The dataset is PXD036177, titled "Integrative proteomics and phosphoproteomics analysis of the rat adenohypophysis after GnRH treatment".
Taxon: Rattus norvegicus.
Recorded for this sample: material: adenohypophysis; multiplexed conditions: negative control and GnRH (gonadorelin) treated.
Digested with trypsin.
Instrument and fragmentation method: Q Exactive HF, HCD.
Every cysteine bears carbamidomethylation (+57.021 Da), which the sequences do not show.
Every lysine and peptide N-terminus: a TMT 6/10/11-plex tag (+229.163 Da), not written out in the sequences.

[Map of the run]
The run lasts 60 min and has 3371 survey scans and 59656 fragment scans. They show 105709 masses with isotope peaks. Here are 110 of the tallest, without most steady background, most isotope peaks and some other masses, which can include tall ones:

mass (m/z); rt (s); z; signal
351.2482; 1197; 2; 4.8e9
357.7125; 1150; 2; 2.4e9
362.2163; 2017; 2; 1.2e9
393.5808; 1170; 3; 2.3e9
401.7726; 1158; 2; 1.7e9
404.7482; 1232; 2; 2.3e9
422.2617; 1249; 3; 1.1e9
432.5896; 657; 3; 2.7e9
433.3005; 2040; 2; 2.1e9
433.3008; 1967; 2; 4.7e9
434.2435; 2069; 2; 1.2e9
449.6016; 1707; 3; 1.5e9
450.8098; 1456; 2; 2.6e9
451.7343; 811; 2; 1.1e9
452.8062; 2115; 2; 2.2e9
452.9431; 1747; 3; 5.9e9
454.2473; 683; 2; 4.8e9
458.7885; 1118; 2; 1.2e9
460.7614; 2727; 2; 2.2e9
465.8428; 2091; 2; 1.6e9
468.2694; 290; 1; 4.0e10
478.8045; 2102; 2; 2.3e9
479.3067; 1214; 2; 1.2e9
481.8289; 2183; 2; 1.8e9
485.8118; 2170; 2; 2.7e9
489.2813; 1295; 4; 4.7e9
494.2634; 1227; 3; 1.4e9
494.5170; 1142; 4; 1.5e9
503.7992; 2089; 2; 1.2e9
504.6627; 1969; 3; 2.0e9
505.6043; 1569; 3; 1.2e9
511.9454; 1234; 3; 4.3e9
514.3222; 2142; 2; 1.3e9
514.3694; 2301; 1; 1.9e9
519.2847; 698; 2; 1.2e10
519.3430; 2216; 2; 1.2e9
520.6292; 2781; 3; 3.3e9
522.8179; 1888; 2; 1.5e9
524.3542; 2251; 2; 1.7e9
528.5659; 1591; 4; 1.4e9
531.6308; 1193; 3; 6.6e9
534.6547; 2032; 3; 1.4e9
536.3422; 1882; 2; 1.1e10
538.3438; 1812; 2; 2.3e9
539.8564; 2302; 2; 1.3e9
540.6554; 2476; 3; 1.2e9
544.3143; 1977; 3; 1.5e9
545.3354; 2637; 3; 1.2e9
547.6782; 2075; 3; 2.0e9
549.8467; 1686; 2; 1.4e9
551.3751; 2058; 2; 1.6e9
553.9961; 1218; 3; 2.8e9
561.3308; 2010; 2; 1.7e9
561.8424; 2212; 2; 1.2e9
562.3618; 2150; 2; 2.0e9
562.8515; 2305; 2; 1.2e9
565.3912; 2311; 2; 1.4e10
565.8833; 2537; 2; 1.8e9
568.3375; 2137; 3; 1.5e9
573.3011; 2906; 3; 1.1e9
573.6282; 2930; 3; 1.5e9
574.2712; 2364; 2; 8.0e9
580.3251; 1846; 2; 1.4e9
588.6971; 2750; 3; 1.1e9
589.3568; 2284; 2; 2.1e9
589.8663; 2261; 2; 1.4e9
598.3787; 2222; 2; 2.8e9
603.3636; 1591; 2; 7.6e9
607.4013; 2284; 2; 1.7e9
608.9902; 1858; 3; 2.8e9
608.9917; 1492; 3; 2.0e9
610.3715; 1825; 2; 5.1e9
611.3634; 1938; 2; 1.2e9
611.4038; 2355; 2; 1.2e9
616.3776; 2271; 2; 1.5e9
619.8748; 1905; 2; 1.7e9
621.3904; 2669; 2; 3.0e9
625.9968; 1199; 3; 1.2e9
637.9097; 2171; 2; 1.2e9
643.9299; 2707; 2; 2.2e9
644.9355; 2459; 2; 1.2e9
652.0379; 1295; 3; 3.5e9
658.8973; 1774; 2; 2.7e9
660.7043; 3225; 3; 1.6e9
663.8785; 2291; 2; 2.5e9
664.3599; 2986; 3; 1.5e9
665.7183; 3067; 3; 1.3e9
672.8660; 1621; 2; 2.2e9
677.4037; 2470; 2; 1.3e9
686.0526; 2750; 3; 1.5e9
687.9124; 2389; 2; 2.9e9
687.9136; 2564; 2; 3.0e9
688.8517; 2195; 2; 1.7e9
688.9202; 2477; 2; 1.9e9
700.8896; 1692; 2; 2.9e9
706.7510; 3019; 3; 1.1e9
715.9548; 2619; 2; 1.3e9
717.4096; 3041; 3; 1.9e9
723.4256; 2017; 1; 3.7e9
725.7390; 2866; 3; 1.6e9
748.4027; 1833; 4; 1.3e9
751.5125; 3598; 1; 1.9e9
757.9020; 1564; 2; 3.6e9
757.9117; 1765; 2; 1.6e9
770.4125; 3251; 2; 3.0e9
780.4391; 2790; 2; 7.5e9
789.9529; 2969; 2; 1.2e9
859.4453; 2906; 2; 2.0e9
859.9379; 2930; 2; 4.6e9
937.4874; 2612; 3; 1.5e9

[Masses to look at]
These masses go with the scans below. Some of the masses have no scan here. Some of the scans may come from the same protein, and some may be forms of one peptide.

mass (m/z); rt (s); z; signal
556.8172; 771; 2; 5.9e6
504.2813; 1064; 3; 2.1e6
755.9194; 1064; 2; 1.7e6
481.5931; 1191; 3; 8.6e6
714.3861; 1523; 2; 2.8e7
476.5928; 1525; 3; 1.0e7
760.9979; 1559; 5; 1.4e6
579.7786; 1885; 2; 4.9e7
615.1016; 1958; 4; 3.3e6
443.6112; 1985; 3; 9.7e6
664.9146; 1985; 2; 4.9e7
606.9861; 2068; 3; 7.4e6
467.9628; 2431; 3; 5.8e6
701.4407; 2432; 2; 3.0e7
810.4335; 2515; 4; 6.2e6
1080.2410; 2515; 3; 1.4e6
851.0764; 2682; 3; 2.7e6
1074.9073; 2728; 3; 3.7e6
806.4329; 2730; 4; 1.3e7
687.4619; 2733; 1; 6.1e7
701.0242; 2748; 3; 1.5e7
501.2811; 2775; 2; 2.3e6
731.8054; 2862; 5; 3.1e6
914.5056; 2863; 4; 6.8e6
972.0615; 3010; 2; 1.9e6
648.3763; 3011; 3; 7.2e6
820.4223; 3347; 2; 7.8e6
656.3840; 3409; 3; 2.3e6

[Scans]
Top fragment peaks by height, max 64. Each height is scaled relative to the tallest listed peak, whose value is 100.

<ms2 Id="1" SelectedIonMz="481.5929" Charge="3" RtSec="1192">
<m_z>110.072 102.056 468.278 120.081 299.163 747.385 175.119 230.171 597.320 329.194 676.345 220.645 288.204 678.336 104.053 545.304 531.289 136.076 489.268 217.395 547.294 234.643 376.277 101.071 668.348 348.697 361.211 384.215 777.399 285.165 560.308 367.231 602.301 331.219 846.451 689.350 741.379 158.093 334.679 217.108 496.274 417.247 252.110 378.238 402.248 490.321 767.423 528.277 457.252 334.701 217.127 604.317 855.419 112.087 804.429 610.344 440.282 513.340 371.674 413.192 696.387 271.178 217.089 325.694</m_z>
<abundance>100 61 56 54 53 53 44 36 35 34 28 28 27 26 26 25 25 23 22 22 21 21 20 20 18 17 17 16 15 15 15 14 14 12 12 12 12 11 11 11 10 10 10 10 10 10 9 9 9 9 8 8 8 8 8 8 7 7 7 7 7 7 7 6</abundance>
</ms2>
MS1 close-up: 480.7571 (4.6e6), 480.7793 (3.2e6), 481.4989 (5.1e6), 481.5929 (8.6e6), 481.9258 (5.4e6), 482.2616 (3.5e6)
Labelled peaks: 101.07 immonium Q; 102.06 immonium E; 104.05 immonium M; 110.07 immonium H; 112.09 immonium R-NH3; 158.09 y1-NH3; 175.12 y1; 230.17 intact tag; 234.64 b2^2+; 271.18 y2-NH3; 288.20 y2; 299.16 b3^2+; 331.22 b1; 348.70 b4^2+; 384.22 b5^2+; 417.25 y3; 440.28 a2; 468.28 b2; 528.28 y4-NH3; 545.30 y4; 597.32 b3; 676.35 y5; 696.39 b4; 747.39 y6; 767.42 b5; 846.45 y7
ID: THEVAMQELR
Probability: 0.99
Other candidates: none found
Protein: Myosin heavy chain 14 (Myh14, A0A8I6A9A3)

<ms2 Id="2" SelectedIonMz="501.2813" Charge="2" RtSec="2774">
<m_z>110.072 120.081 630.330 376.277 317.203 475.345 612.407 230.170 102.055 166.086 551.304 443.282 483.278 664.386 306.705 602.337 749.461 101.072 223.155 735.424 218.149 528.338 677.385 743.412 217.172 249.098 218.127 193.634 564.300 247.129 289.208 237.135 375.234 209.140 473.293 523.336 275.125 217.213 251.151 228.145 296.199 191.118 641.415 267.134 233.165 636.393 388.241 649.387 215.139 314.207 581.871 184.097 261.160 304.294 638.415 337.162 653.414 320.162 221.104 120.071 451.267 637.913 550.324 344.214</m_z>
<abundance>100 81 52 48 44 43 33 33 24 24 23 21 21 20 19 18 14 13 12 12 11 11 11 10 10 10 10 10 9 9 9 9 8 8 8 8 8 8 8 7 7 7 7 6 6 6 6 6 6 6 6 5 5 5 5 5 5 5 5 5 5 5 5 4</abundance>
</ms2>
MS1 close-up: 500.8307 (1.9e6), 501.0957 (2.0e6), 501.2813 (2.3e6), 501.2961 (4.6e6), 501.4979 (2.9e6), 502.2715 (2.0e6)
Labelled peaks: 120.08 immonium F; 166.09 y1; 230.17 intact tag; 267.13 y2; 320.16 y3-H2O; 388.24 b2; 551.30 b3; 636.39 a4; 664.39 b4; 735.42 b5
ID: GTYLATF
Probability: 0.70
Other candidates: other (prob. 0.30)
Protein: Eukaryotic translation initiation factor 3 subunit B (Eif3b, Q4G061), if the peptide is right

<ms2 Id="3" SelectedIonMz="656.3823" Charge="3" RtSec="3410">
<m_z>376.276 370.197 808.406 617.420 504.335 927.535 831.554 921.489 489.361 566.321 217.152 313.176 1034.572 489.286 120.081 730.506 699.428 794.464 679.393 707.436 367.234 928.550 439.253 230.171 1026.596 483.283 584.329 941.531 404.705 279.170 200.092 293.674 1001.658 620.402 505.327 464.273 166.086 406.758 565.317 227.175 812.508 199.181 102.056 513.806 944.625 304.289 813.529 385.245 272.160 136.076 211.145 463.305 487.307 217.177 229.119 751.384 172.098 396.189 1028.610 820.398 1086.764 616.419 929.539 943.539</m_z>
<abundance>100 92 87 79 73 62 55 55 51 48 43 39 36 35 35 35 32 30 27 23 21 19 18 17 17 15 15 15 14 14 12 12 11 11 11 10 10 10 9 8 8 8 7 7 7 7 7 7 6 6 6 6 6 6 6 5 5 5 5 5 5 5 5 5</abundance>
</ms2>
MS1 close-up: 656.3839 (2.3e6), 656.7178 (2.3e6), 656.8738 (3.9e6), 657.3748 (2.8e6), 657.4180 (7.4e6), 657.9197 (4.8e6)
Labelled peaks: 120.08 immonium F; 230.17 intact tag; 376.28 y1; 439.25 int PLLD; 489.29 b3; 489.36 y2; 620.40 y3; 699.43 b5; 707.44 y4; 794.46 y5; 812.51 b6; 927.54 b7; 941.53 y6; 1026.60 b8
ID: STAPLLDVFSSMLK
Probability: 0.99
Other candidates: none found
Protein: Death-inducer obliterator 1 (Dido1, A0A8I5ZXE0)

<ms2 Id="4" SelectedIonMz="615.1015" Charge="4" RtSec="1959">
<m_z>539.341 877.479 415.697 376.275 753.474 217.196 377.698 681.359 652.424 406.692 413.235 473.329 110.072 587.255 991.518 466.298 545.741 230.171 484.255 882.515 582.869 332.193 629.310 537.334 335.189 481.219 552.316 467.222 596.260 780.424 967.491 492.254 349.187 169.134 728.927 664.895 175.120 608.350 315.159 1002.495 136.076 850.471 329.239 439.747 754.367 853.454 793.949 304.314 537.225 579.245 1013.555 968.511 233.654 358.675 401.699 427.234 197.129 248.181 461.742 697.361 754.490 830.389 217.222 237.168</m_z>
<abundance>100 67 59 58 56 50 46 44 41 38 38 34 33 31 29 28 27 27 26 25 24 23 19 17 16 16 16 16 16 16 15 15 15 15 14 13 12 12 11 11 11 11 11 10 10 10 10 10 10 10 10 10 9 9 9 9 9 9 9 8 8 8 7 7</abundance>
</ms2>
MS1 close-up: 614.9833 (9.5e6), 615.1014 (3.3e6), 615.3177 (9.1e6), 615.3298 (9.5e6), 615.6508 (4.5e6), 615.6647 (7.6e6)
Labelled peaks: 230.17 intact tag; 237.17 y2^2+; 376.28 y1; 473.33 y2; 608.35 b6^2+; 664.90 b7^2+; 728.93 b8^2+; 850.47 b10^2+
ID: EQLKEELQENPSTPK
Probability: 0.90
Other candidates: none found
Protein: Isoform 2 of Serine/threonine-protein kinase TAO2 (Taok2, Q9JLS3-2) (or a close relative)
Likely co-fragmented peptide: MMHSNMETLYK/3 at m/z 614.98, with 492.25 b2; 539.34 y2; 629.31 b3; 652.42 y3; 753.47 y4; 830.39 b5; 882.52 y5; 1013.56 y6

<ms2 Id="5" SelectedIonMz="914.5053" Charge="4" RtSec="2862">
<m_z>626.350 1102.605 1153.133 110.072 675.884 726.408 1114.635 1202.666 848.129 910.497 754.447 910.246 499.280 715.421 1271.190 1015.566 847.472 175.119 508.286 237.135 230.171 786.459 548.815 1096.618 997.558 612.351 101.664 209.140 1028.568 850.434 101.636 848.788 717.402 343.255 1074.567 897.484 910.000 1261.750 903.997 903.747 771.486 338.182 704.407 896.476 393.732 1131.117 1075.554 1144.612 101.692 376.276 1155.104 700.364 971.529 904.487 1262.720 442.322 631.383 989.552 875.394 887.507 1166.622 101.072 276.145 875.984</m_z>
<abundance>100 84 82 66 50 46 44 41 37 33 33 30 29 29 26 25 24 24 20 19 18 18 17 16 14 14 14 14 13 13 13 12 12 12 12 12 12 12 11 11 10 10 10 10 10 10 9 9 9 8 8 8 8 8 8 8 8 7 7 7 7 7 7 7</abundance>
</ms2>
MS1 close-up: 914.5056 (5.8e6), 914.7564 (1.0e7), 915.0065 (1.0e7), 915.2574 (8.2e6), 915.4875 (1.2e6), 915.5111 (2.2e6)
Labelled peaks: 101.07 immonium Q; 110.07 immonium H; 175.12 y1; 209.14 int VH-CO; 230.17 intact tag; 237.14 int VH; 338.18 int TVH; 343.26 b1; 442.32 b2; 626.35 b10^2+; 631.38 y9^2+; 675.88 b11^2+; 715.42 b5; 717.40 b12-H2O^2+; 726.41 b12^2+; 754.45 y11^2+; 786.46 b6; 847.47 y7; 875.98 y13^2+; 896.48 b15^2+; 897.48 b7-NH3; 910.00 prec-H2O^4+; 910.25 prec-NH3^4+; 910.50 prec-NH3^4+ isotope; 989.55 y15^2+; 997.56 b8-H2O; 1015.57 b8; 1074.57 b18^2+; 1096.62 b9-H2O; 1102.61 y17^2+; 1114.64 b9; 1144.61 y18-NH3^2+; 1153.13 y18^2+; 1202.67 y19^2+; 1261.75 y9; 1271.19 y20^2+
ID: IVSGEAQTVHVTPENLQDFVGKPVFTVER
Probability: 0.99
Other candidates: none found
Protein: Lon protease homolog, mitochondrial (Lonp1, Q924S5)

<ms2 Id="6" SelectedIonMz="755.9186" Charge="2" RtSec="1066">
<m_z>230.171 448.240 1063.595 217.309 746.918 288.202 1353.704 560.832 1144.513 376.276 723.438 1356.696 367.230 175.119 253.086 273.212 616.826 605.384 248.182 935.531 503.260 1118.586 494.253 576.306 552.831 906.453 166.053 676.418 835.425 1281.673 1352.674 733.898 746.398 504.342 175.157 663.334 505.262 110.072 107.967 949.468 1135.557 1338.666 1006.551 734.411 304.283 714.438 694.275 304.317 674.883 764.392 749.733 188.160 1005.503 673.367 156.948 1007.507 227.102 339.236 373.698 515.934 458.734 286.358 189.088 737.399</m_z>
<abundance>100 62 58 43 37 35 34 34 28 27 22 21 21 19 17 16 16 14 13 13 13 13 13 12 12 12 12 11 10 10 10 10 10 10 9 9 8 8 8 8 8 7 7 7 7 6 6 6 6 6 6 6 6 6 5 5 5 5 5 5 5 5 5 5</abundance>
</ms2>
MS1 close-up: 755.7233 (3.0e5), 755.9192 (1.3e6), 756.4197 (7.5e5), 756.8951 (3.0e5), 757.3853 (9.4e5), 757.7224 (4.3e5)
Labelled peaks: 230.17 intact tag; 376.28 y1; 448.24 b1; 504.34 y2; 505.26 b2; 576.31 b3; 605.38 y3; 663.33 b4; 676.42 y4; 746.92 prec-H2O^2+; 764.39 b5; 835.43 b6; 906.45 b7; 935.53 y7; 1007.51 b8; 1063.60 y9; 1135.56 b9
ID: W[+31.9898]GASTAATQK
Probability: 0.90
Other candidates: none found
Protein: Apoptotic chromatin condensation inducer in the nucleus (Acin1, E9PST5)

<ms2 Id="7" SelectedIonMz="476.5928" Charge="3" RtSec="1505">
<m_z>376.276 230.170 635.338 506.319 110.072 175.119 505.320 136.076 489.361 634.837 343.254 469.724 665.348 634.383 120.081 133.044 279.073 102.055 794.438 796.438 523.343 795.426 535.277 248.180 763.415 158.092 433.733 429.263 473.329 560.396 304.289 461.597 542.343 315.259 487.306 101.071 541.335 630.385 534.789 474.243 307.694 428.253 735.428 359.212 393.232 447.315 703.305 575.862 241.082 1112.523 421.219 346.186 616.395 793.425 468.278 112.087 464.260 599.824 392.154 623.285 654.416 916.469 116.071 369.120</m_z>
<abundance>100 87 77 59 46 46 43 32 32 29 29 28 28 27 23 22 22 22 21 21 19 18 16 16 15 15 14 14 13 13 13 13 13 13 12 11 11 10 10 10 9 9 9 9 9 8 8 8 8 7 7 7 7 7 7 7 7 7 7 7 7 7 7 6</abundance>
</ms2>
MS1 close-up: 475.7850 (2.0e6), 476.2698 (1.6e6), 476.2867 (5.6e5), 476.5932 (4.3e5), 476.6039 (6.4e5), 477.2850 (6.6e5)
Labelled peaks: 101.07 immonium Q; 102.06 immonium E; 133.04 immonium C(cam); 136.08 immonium Y; 230.17 intact tag; 315.26 a1; 343.25 b1; 376.28 y1; 487.31 y2-H2O; 505.32 y2; 506.32 b2; 634.38 b3; 665.35 y3; 735.43 a4; 763.42 b4
ID: LYQECEK
Probability: 0.99
Other candidates: none found
Protein: Heat shock 70 kDa protein 4L (Hspa4l, F7F2F3)

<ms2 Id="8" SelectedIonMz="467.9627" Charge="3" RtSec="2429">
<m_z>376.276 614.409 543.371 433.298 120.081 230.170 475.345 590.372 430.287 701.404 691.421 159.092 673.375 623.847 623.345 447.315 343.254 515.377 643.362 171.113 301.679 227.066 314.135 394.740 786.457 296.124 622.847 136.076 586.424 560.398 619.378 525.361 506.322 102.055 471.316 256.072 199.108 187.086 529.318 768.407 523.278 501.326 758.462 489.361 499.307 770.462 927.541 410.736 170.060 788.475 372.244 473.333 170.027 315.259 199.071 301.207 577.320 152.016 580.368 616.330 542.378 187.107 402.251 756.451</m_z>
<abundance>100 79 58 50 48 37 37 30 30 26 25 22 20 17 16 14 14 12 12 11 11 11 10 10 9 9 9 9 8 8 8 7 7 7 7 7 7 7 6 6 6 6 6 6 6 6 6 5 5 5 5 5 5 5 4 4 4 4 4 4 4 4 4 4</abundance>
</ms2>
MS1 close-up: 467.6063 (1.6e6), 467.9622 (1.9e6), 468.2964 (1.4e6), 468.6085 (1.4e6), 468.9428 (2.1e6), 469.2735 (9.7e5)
Labelled peaks: 171.11 int PT-CO; 199.11 int PT; 230.17 intact tag; 296.12 int PTD-H2O; 314.14 int PTD; 315.26 a1; 343.25 b1; 376.28 y1; 394.74 y5^2+; 430.29 b2; 475.35 y2; 515.38 a3; 525.36 b3-H2O; 543.37 b3; 590.37 y3; 614.41 b4; 691.42 y4; 770.46 y5-H2O; 788.48 y5; 927.54 b7
ID: LSLAPTDVK
Probability: 0.99
Other candidates: none found
Protein: Ataxin 2-like (Atxn2l, A0A8J8XYP8)

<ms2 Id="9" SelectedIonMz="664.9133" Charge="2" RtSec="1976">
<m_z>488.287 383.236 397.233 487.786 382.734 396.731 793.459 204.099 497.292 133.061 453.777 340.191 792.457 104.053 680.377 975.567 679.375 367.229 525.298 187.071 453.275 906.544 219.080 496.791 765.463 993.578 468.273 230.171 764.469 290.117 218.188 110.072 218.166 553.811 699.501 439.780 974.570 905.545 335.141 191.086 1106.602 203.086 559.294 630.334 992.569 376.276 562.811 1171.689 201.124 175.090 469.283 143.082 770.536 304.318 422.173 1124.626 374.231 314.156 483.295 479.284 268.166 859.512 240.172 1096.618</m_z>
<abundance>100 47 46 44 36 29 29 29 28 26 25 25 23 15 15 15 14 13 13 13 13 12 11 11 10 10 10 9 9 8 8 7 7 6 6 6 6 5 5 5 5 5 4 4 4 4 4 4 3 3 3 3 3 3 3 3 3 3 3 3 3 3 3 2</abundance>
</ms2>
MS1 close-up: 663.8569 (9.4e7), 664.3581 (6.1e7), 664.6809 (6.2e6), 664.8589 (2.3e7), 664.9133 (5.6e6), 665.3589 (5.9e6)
Labelled peaks: 230.17 intact tag; 376.28 y1; 559.29 b3; 630.33 b4; 699.50 y4; 770.54 y5
ID: EAEAPILK
Probability: 0.90
Other candidates: none found
Protein: Apoptotic chromatin condensation inducer in the nucleus (Acin1, E9PST5)

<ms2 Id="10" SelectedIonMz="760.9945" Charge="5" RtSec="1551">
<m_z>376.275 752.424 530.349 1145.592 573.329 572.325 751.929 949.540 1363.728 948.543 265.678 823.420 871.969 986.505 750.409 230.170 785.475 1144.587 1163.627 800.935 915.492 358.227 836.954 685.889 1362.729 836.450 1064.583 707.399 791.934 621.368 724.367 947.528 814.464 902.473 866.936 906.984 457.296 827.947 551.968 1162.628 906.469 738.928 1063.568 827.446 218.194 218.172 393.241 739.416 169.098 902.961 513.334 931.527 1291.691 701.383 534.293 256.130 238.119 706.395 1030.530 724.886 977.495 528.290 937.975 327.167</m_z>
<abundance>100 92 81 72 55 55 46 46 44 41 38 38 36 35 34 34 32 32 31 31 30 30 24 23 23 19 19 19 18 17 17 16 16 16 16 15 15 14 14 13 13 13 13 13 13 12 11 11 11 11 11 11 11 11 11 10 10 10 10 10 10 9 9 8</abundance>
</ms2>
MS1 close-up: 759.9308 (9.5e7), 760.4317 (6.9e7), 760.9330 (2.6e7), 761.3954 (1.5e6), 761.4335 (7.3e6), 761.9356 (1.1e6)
Labelled peaks: 169.10 int PA; 230.17 intact tag; 238.12 int ASP-H2O; 256.13 int ASP; 265.68 y3^2+; 327.17 int TPQ; 376.28 y1; 393.24 y6^2+; 513.33 b6^2+; 530.35 y3; 621.37 b8^2+; 685.89 b9^2+; 724.37 y12^2+; 750.41 b10^2+; 785.48 y6; 791.93 b11-H2O^2+; 800.94 b11^2+; 823.42 y14^2+; 827.45 b12-H2O^2+; 827.95 b12-NH3^2+; 836.45 b12^2+; 836.95 b12^2+ isotope; 866.94 y15^2+; 871.97 b13^2+; 902.47 y16^2+; 906.47 b14-H2O^2+; 906.98 b14-NH3^2+; 915.49 b14^2+; 937.98 y17^2+; 977.50 y18-H2O^2+; 986.51 y18^2+
ID: AKPAAQSEEETAASPAASPTPQSAQEPSAPGK + a sodium ion in place of a proton (+21.982 Da) (site open)
Probability: 0.90
Other candidates: none found
Protein: Eukaryotic translation initiation factor 3 subunit B (Eif3b, Q4G061)

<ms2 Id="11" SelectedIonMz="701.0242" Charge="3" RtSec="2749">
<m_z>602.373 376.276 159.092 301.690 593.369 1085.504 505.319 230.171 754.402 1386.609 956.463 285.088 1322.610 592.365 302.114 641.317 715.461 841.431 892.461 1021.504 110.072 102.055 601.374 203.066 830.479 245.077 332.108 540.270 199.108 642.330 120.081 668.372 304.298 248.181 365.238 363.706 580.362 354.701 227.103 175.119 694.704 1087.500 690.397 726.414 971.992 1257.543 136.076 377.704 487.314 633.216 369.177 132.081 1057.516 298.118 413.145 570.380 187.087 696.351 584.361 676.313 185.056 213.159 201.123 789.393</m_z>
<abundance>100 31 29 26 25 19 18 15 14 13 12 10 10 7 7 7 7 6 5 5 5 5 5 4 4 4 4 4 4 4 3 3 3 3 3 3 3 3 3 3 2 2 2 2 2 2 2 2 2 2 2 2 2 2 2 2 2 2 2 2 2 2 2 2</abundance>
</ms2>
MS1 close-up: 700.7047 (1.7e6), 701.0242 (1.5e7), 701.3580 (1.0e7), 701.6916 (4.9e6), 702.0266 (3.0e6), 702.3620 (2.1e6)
Labelled peaks: 102.06 immonium E; 136.08 immonium Y; 159.09 immonium W; 185.06 int SD-H2O; 199.11 int PE-CO; 201.12 int IS; 203.07 int SD; 227.10 int PE; 230.17 intact tag; 245.08 int DE; 301.69 y3^2+; 302.11 int WD; 332.11 int SDE; 365.24 a1; 376.28 y1; 487.31 y2-H2O; 505.32 y2; 540.27 b2; 584.36 y3-H2O; 602.37 y3; 641.32 b3; 715.46 y4; 754.40 b4; 830.48 y5; 841.43 b5; 892.46 b6-CH4SO; 956.46 b6; 1021.50 b7-CH4SO; 1057.52 a7; 1085.50 b7; 1322.61 b9-CH4SO; 1386.61 b9
ID: YM[+15.9949]TISDEWDIPEK
Probability: 0.99
Other candidates: none found
Protein: Eukaryotic translation initiation factor 3 subunit B (Eif3b, Q4G061)

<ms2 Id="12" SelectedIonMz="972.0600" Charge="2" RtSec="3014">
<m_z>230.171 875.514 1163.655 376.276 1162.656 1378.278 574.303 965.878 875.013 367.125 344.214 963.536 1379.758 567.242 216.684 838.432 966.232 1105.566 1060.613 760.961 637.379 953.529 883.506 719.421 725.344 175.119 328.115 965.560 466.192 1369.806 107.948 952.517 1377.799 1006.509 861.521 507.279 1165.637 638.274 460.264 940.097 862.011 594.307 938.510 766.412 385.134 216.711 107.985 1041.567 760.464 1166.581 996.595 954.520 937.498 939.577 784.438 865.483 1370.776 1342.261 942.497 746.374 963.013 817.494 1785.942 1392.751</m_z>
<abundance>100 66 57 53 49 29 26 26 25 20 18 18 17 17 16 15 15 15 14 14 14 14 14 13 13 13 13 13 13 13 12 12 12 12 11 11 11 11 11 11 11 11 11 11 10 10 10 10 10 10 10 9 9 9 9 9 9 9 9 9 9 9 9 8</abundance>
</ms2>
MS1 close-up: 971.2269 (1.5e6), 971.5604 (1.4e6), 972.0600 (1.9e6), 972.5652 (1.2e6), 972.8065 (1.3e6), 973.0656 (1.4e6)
Labelled peaks: 230.17 intact tag; 376.28 y1; 460.26 b2; 574.30 b3; 719.42 y4; 784.44 b5; 865.48 b6-H2O; 883.51 b6; 963.54 prec-NH3^2+; 996.60 b7; 1060.61 y7; 1369.81 y10
ID: TENPLVLIDEVDK
Probability: 0.99
Other candidates: none found
Protein: Lon protease homolog, mitochondrial (Lonp1, Q924S5)
Likely co-fragmented peptide: NYSMIVNNLLKPISVESSSK/3 at m/z 970.89, with 507.28 b2; 594.31 b3; 766.41 y5; 838.43 b5; 937.50 b6; 952.52 y7; 1162.66 y9

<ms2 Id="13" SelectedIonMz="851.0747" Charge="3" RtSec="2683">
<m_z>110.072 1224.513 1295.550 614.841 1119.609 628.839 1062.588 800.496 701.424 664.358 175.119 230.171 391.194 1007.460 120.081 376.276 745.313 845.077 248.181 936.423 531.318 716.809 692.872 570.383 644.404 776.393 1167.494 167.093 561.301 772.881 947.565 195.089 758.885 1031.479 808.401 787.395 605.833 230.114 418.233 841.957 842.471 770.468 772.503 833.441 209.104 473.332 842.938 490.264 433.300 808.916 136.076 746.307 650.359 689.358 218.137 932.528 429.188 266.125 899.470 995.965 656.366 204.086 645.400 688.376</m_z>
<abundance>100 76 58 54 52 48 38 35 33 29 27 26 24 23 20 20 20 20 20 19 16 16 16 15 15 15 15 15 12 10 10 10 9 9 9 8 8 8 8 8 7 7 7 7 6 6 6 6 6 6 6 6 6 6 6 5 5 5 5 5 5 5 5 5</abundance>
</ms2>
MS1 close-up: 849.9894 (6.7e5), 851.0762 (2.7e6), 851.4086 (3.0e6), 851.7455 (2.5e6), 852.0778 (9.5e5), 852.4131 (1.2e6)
Labelled peaks: 110.07 immonium H; 120.08 immonium F; 167.09 int GH-CO; 175.12 y1; 195.09 int GH; 209.10 int HA; 230.17 intact tag; 266.13 int GHA; 391.19 y3; 418.23 b2; 490.26 y4; 531.32 b3; 561.30 y5; 628.84 b10^2+; 644.40 b4; 664.36 b11^2+; 689.36 y6; 692.87 b12^2+; 701.42 b5; 716.81 y13^2+; 745.31 y14^2+; 772.50 a6; 772.88 b13^2+; 776.39 y7; 800.50 b6; 808.40 b14^2+; 845.08 prec-H2O^3+; 936.42 y8; 947.57 b7; 995.97 b17^2+; 1007.46 y9; 1031.48 b18^2+; 1062.59 b8; 1119.61 b9; 1167.49 y10; 1224.51 y11; 1295.55 y12
ID: GMLLGVFDGHAGCACSQAVSER
Probability: 0.99
Other candidates: none found
Protein: [Pyruvate dehydrogenase [acetyl-transferring]]-phosphatase 1, mitochondrial (Pdp1, O88483)

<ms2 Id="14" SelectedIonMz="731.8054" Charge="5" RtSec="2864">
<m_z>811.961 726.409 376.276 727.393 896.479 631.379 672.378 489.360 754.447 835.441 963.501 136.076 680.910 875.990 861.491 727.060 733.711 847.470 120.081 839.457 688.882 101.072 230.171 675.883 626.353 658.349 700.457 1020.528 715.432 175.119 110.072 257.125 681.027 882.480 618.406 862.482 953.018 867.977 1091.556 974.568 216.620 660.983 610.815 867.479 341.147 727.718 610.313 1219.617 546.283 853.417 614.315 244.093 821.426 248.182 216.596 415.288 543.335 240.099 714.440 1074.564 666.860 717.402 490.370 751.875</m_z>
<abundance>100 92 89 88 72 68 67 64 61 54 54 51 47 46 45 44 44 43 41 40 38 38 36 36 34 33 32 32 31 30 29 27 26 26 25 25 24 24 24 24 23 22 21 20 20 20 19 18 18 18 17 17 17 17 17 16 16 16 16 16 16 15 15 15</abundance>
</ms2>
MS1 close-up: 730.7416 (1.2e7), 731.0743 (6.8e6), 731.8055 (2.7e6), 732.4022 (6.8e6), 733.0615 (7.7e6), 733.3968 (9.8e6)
The same neutral mass as scan 5, at another charge and at about the same time. Shared peaks include scan 5's b12^2+, b15^2+, b18^2+, y1, y7, y9^2+, y11^2+ and y13^2+.
Labelled peaks: 101.07 immonium Q; 110.07 immonium H; 120.08 immonium F; 175.12 y1; 230.17 intact tag; 341.15 int PEN; 626.35 b10^2+; 631.38 y9^2+; 675.88 b11^2+; 680.91 y10^2+; 717.40 b12-H2O^2+; 726.41 b12^2+; 754.45 y11^2+; 811.96 y12^2+; 839.46 b14^2+; 847.47 y7; 867.48 y13-NH3^2+; 867.98 y13-NH3^2+ isotope; 875.99 y13^2+; 896.48 b15^2+; 953.02 b16^2+; 1074.56 b18^2+
ID: IVSGEAQTVHVTPENLQDFVGKPVFTVER
Probability: 0.90
Other candidates: none found
Protein: Lon protease homolog, mitochondrial (Lonp1, Q924S5)
Likely co-fragmented peptide: ALEEYQQQLENELK/3 at m/z 731.74, with 376.28 y1; 489.36 y2; 543.34 b3; 618.41 y3; 672.38 b4; 835.44 b5; 861.49 y5; 963.50 b6; 974.57 y6; 1091.56 b7; 1219.62 b8

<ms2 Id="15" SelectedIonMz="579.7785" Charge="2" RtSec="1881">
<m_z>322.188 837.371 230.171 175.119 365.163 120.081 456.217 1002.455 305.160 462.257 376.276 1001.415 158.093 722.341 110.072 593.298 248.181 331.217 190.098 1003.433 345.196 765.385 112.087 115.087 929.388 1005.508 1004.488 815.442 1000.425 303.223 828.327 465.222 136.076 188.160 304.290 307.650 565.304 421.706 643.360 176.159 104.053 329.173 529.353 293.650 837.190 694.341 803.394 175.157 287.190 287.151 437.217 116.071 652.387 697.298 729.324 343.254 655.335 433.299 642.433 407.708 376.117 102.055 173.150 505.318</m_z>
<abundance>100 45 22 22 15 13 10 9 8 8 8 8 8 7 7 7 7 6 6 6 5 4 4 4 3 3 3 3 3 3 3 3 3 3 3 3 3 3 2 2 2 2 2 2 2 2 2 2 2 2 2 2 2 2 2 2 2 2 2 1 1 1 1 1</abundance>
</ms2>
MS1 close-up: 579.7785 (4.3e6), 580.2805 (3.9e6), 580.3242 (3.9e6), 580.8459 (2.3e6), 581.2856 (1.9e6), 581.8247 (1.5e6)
Labelled peaks: 102.06 immonium E; 104.05 immonium M; 112.09 immonium R-NH3; 120.08 immonium F; 158.09 y1-NH3; 175.12 y1; 230.17 intact tag; 303.22 a1; 305.16 y2-NH3; 322.19 y2; 331.22 b1; 376.12 int MED; 437.22 y3; 462.26 b2; 565.30 a3; 593.30 b3; 697.30 y5; 722.34 b4; 828.33 y6; 837.37 b5
ID: TMMEDFR
Probability: 0.99
Other candidates: none found
Protein: Eukaryotic translation initiation factor 3 subunit B (Eif3b, Q4G061)

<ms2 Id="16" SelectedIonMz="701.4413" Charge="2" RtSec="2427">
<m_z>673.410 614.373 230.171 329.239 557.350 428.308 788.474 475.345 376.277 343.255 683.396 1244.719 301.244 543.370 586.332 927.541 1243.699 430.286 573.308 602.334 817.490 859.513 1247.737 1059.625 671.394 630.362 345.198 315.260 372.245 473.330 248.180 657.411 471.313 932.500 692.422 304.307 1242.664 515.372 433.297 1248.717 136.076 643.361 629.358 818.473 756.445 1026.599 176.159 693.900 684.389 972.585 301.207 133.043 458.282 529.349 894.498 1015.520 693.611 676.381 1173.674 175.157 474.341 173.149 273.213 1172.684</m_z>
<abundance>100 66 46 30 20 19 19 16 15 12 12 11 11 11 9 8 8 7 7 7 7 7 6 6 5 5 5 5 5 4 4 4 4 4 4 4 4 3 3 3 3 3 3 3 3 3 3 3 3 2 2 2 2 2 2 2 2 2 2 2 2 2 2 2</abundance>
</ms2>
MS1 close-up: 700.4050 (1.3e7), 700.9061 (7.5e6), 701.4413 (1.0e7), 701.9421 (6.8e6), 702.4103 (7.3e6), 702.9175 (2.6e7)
The same neutral mass as scan 8, at another charge and at about the same time. The peaks in common include that scan's b1, b2, b3, b7, y1, y2 and y5.
Labelled peaks: 230.17 intact tag; 315.26 a1; 343.26 b1; 376.28 y1; 430.29 b2; 475.35 y2; 515.37 a3; 543.37 b3; 673.41 y4-H2O; 788.47 y5; 859.51 y6; 927.54 b7; 972.59 y7; 1026.60 b8; 1059.63 y8
ID: LSLAPTDVK
Probability: 0.99
Other candidates: none found
Protein: Ataxin 2-like (Atxn2l, A0A8J8XYP8)

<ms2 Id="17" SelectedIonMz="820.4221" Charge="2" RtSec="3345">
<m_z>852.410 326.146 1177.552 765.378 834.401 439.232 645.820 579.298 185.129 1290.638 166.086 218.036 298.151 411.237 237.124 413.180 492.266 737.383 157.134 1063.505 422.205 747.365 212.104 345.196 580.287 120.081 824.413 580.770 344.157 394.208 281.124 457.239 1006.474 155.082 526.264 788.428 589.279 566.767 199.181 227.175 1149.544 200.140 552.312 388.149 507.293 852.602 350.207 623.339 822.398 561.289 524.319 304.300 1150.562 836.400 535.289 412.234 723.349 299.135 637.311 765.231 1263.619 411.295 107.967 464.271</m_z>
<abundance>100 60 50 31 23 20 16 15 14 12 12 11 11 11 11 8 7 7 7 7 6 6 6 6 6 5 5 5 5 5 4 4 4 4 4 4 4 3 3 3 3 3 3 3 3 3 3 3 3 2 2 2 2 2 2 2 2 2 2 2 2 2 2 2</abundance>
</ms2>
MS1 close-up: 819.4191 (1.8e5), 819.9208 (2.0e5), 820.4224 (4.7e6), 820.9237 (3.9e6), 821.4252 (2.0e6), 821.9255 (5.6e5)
Labelled peaks: 120.08 immonium F; 155.08 int PG; 157.13 int IA-CO; 166.09 y1; 185.13 int IA; 199.18 int II-CO; 212.10 int PGG; 227.18 int II; 237.12 y2; 299.14 int SPGG; 326.15 int PGGN; 345.20 b1; 350.21 y3; 439.23 int PGGNI; 464.27 a2; 492.27 b2; 552.31 int PGGNII; 561.29 b3-H2O; 579.30 b3; 737.38 a4; 747.37 b4-H2O; 765.38 b4; 788.43 y8; 824.41 a5; 834.40 b5-H2O; 852.41 b5; 1063.51 b8; 1177.55 b9; 1290.64 b10
ID: DFSWSPGGNIIAF
Probability: 0.99
Other candidates: none found
Protein: Eukaryotic translation initiation factor 3 subunit B (Eif3b, Q4G061)

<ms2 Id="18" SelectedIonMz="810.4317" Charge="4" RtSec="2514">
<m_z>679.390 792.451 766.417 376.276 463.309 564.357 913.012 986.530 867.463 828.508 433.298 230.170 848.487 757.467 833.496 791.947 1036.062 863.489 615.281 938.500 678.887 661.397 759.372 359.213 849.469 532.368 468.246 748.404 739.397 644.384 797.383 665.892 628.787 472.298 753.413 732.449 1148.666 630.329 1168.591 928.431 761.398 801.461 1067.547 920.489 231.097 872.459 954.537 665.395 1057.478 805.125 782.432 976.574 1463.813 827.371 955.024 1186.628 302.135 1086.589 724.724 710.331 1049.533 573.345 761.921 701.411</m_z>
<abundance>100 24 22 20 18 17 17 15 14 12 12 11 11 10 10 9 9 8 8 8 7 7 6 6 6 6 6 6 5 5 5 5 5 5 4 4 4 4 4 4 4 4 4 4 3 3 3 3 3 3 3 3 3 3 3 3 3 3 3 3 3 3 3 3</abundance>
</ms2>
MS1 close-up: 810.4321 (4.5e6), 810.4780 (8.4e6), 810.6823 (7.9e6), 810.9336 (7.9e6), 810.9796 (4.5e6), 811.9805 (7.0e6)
Labelled peaks: 230.17 intact tag; 231.10 int TE; 302.14 int TEA; 359.21 b1; 376.28 y1; 463.31 y2; 468.25 int PQLE; 564.36 y3; 615.28 int PQLEM[+15.9949]; 630.33 b4; 679.39 y4; 748.40 y5-H2O; 759.37 b5; 766.42 y5; 791.95 b11^2+; 848.49 b12^2+; 867.46 y6; 872.46 b6; 913.01 b13^2+; 920.49 y7-H2O; 938.50 y7; 986.53 b14^2+; 1036.06 b15^2+; 1049.53 y8-H2O; 1067.55 y8; 1086.59 b16^2+; 1168.59 y9; 1186.63 b18^2+
ID: EVGDELGAKPQLEM[+15.9949]VTEATSDTSK
Probability: 0.99
Other candidates: none found
Protein: Lon protease homolog, mitochondrial (Lonp1, Q924S5)
Likely co-fragmented peptide: EITALAPSTMK/2 at m/z 810.48, with 472.30 b2; 573.35 b3; 644.38 b4; 757.47 b5; 792.45 y5; 828.51 b6; 863.49 y6; 976.57 y7

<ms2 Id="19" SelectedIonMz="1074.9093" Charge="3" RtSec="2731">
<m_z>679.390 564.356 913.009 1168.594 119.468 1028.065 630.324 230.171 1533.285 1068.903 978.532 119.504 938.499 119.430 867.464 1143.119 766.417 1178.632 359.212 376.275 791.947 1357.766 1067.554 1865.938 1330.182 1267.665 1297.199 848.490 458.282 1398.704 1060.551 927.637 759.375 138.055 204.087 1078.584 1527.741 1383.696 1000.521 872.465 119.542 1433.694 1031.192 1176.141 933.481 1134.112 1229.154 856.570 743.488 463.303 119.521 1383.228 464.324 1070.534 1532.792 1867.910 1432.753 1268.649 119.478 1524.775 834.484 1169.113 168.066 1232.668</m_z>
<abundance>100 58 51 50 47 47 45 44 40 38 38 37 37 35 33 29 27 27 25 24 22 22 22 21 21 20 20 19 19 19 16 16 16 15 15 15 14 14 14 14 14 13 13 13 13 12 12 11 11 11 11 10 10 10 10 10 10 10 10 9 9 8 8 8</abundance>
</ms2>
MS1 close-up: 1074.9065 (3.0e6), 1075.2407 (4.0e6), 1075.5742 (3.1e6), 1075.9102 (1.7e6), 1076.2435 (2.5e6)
Relative to scan 18, this peptide measures about 15.99 Da lighter. Recurring here: that scan's y2, y3, y4, y5, y6, y7, y8 and y9. Shifted by that mass, divided by the ion's charge: scan 18's b14^2+ to 978.53, b15^2+ to 1028.07, b16^2+ to 1078.58, b18^2+ to 1178.63.
Labelled peaks: 230.17 intact tag; 359.21 b1; 376.28 y1; 458.28 b2; 463.30 y2; 564.36 y3; 630.32 b4; 679.39 y4; 759.38 b5; 766.42 y5; 791.95 b11^2+; 848.49 b12^2+; 867.46 y6; 872.47 b6; 913.01 b13^2+; 933.48 y15^2+; 938.50 y7; 978.53 b14^2+; 1000.52 b8; 1028.07 b15^2+; 1067.55 y8; 1068.90 prec-H2O^3+; 1078.58 b16^2+; 1134.11 b17-H2O^2+; 1143.12 b17^2+; 1168.59 y9; 1176.14 y18^2+; 1178.63 b18^2+; 1229.15 b19^2+; 1232.67 y19^2+; 1267.67 y10; 1297.20 y20^2+; 1330.18 b21^2+; 1357.77 b9; 1383.23 y22^2+; 1398.70 y11; 1432.75 y23^2+; 1527.74 y12; 1865.94 y15
ID: EVGDELGAKPQLEMVTEATSDTSK
Probability: 0.99
Other candidates: none found
Protein: Lon protease homolog, mitochondrial (Lonp1, Q924S5)

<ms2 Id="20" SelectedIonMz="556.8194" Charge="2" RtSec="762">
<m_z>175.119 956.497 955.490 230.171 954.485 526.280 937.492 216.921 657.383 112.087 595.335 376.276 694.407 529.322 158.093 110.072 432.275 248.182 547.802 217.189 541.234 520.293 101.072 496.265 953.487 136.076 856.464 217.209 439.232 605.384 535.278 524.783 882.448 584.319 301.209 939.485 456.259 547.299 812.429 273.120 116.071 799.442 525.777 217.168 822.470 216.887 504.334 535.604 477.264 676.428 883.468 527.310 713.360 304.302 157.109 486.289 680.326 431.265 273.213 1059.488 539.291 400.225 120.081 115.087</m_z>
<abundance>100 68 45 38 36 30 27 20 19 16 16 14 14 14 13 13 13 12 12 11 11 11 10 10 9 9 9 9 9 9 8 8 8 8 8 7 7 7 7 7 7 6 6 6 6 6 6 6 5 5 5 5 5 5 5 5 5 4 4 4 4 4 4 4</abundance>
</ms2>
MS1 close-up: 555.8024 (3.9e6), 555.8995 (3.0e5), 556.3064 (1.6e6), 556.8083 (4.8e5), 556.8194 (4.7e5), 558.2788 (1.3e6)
Labelled peaks: 101.07 immonium Q; 112.09 immonium R-NH3; 157.11 y1-H2O; 158.09 y1-NH3; 175.12 y1; 230.17 intact tag; 273.21 a1; 301.21 b1; 439.23 y4-NH3; 456.26 y4; 529.32 b3; 584.32 y5; 657.38 b4; 713.36 y6; 812.43 y7
ID: AVEQPPSR
Probability: 0.99
Other candidates: none found
Protein: Zinc fingers and homeoboxes protein 3 (Zhx3, Q80Z36)

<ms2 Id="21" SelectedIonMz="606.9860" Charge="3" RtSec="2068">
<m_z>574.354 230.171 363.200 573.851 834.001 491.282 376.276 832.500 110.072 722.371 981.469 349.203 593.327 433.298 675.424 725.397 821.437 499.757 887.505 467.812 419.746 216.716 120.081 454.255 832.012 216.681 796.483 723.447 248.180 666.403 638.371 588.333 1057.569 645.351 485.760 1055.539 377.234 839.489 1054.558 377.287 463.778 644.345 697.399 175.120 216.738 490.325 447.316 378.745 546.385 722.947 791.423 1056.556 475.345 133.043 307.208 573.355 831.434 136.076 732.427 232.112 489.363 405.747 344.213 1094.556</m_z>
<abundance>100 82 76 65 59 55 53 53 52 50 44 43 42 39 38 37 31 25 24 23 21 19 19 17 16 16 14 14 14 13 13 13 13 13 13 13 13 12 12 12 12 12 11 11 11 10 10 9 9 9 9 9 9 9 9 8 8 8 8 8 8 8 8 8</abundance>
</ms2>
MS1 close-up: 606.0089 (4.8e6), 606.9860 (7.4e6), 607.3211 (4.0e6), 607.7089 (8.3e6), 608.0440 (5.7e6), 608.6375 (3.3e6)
Labelled peaks: 110.07 immonium H; 120.08 immonium F; 133.04 immonium C(cam); 230.17 intact tag; 344.21 b1; 363.20 b4^2+; 376.28 y1; 419.75 b5^2+; 433.30 y2; 491.28 b2; 499.76 b6^2+; 588.33 b3; 593.33 y3; 697.40 a4; 722.37 y4; 725.40 b4; 821.44 y5; 981.47 y6; 1094.56 y7
ID: NFPHICVECGK
Probability: 0.99
Other candidates: none found
Protein: Zinc finger protein X-linked (Zfx, A0A096MJI1)

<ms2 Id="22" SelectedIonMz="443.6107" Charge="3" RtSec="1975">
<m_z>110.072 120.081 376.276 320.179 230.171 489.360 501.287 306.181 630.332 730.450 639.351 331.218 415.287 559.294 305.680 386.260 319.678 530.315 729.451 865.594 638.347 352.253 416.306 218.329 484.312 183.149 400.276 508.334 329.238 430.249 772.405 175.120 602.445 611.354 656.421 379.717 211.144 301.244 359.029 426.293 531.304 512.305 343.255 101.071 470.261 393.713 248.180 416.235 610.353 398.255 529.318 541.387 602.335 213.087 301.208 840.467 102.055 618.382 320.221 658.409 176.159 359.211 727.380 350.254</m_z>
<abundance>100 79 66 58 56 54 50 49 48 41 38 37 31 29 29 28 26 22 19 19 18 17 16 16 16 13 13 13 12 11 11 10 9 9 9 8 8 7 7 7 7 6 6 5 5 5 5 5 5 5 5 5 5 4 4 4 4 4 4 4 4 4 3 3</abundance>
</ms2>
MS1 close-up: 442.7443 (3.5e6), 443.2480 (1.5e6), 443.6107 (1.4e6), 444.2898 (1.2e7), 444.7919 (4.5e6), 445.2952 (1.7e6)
The same neutral mass as scan 9, in a different charge state and at about the same time. The peaks in common include scan 9's b3, b4 and y1.
Labelled peaks: 102.06 immonium E; 230.17 intact tag; 331.22 a1; 350.25 y4^2+; 359.21 b1; 376.28 y1; 430.25 b2; 489.36 y2; 531.30 a3; 559.29 b3; 602.34 a4; 602.45 y3; 630.33 b4; 727.38 b5; 840.47 b6
ID: EAEAPILK
Probability: 0.99
Other candidates: none found
Protein: Apoptotic chromatin condensation inducer in the nucleus (Acin1, E9PST5)

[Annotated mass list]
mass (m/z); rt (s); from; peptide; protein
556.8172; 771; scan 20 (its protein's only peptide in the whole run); AVEQPPSR; Zhx3 (rests on one peptide)
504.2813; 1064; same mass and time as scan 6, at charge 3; W[+31.9898]GASTAATQK; Acin1
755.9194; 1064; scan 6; W[+31.9898]GASTAATQK; Acin1
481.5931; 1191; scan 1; THEVAMQELR; Myh14
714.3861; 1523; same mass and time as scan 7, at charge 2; LYQECEK; Hspa4l
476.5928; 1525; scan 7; LYQECEK; Hspa4l
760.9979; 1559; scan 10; AKPAAQSEEETAASPAASPTPQSAQEPSAPGK, carrying a sodium ion in place of a proton (+21.982 Da) at an undetermined site; Eif3b
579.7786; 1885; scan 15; TMMEDFR; Eif3b
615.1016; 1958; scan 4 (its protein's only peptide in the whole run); EQLKEELQENPSTPK; Taok2 (or a close relative) (rests on one peptide)
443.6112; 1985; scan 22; EAEAPILK; Acin1
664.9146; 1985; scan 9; EAEAPILK; Acin1
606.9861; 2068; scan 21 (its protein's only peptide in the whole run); NFPHICVECGK; Zfx (rests on one peptide)
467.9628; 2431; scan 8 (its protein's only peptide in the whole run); LSLAPTDVK; Atxn2l (rests on one peptide)
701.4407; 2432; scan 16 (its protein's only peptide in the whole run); LSLAPTDVK; Atxn2l (rests on one peptide)
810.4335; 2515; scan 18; EVGDELGAKPQLEM[+15.9949]VTEATSDTSK; Lonp1
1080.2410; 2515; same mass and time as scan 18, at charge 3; EVGDELGAKPQLEM[+15.9949]VTEATSDTSK; Lonp1
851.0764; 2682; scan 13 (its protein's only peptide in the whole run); GMLLGVFDGHAGCACSQAVSER; Pdp1 (rests on one peptide)
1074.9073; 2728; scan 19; EVGDELGAKPQLEMVTEATSDTSK; Lonp1
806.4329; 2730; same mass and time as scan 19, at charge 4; EVGDELGAKPQLEMVTEATSDTSK; Lonp1
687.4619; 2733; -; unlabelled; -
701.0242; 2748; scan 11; YM[+15.9949]TISDEWDIPEK; Eif3b
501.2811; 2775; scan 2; GTYLATF (uncertain); Eif3b, if the peptide is right
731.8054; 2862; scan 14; IVSGEAQTVHVTPENLQDFVGKPVFTVER; Lonp1
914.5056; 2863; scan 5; IVSGEAQTVHVTPENLQDFVGKPVFTVER; Lonp1
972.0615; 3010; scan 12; TENPLVLIDEVDK; Lonp1
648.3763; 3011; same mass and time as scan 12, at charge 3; TENPLVLIDEVDK; Lonp1
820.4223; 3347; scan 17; DFSWSPGGNIIAF; Eif3b
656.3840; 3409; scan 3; STAPLLDVFSSMLK; Dido1

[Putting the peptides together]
- Scans 5, 12, 14, 18 and 19: 3 peptides of Lon protease homolog, mitochondrial (Lonp1, Q924S5). These scans cover residues 235-258, 572-584 and 717-745 of its 950 residues.
- Scans 6, 9 and 22: 2 peptides of Apoptotic chromatin condensation inducer in the nucleus (Acin1, E9PST5). These scans cover residues 295-302 and 852-861 of its 1339 residues.
- Scans 10, 11, 15 and 17: 4 peptides of Eukaryotic translation initiation factor 3 subunit B (Eif3b, Q4G061). These scans cover residues 62-93, 255-267, 452-464 and 735-741 of its 797 residues. Scan 2 may belong here too.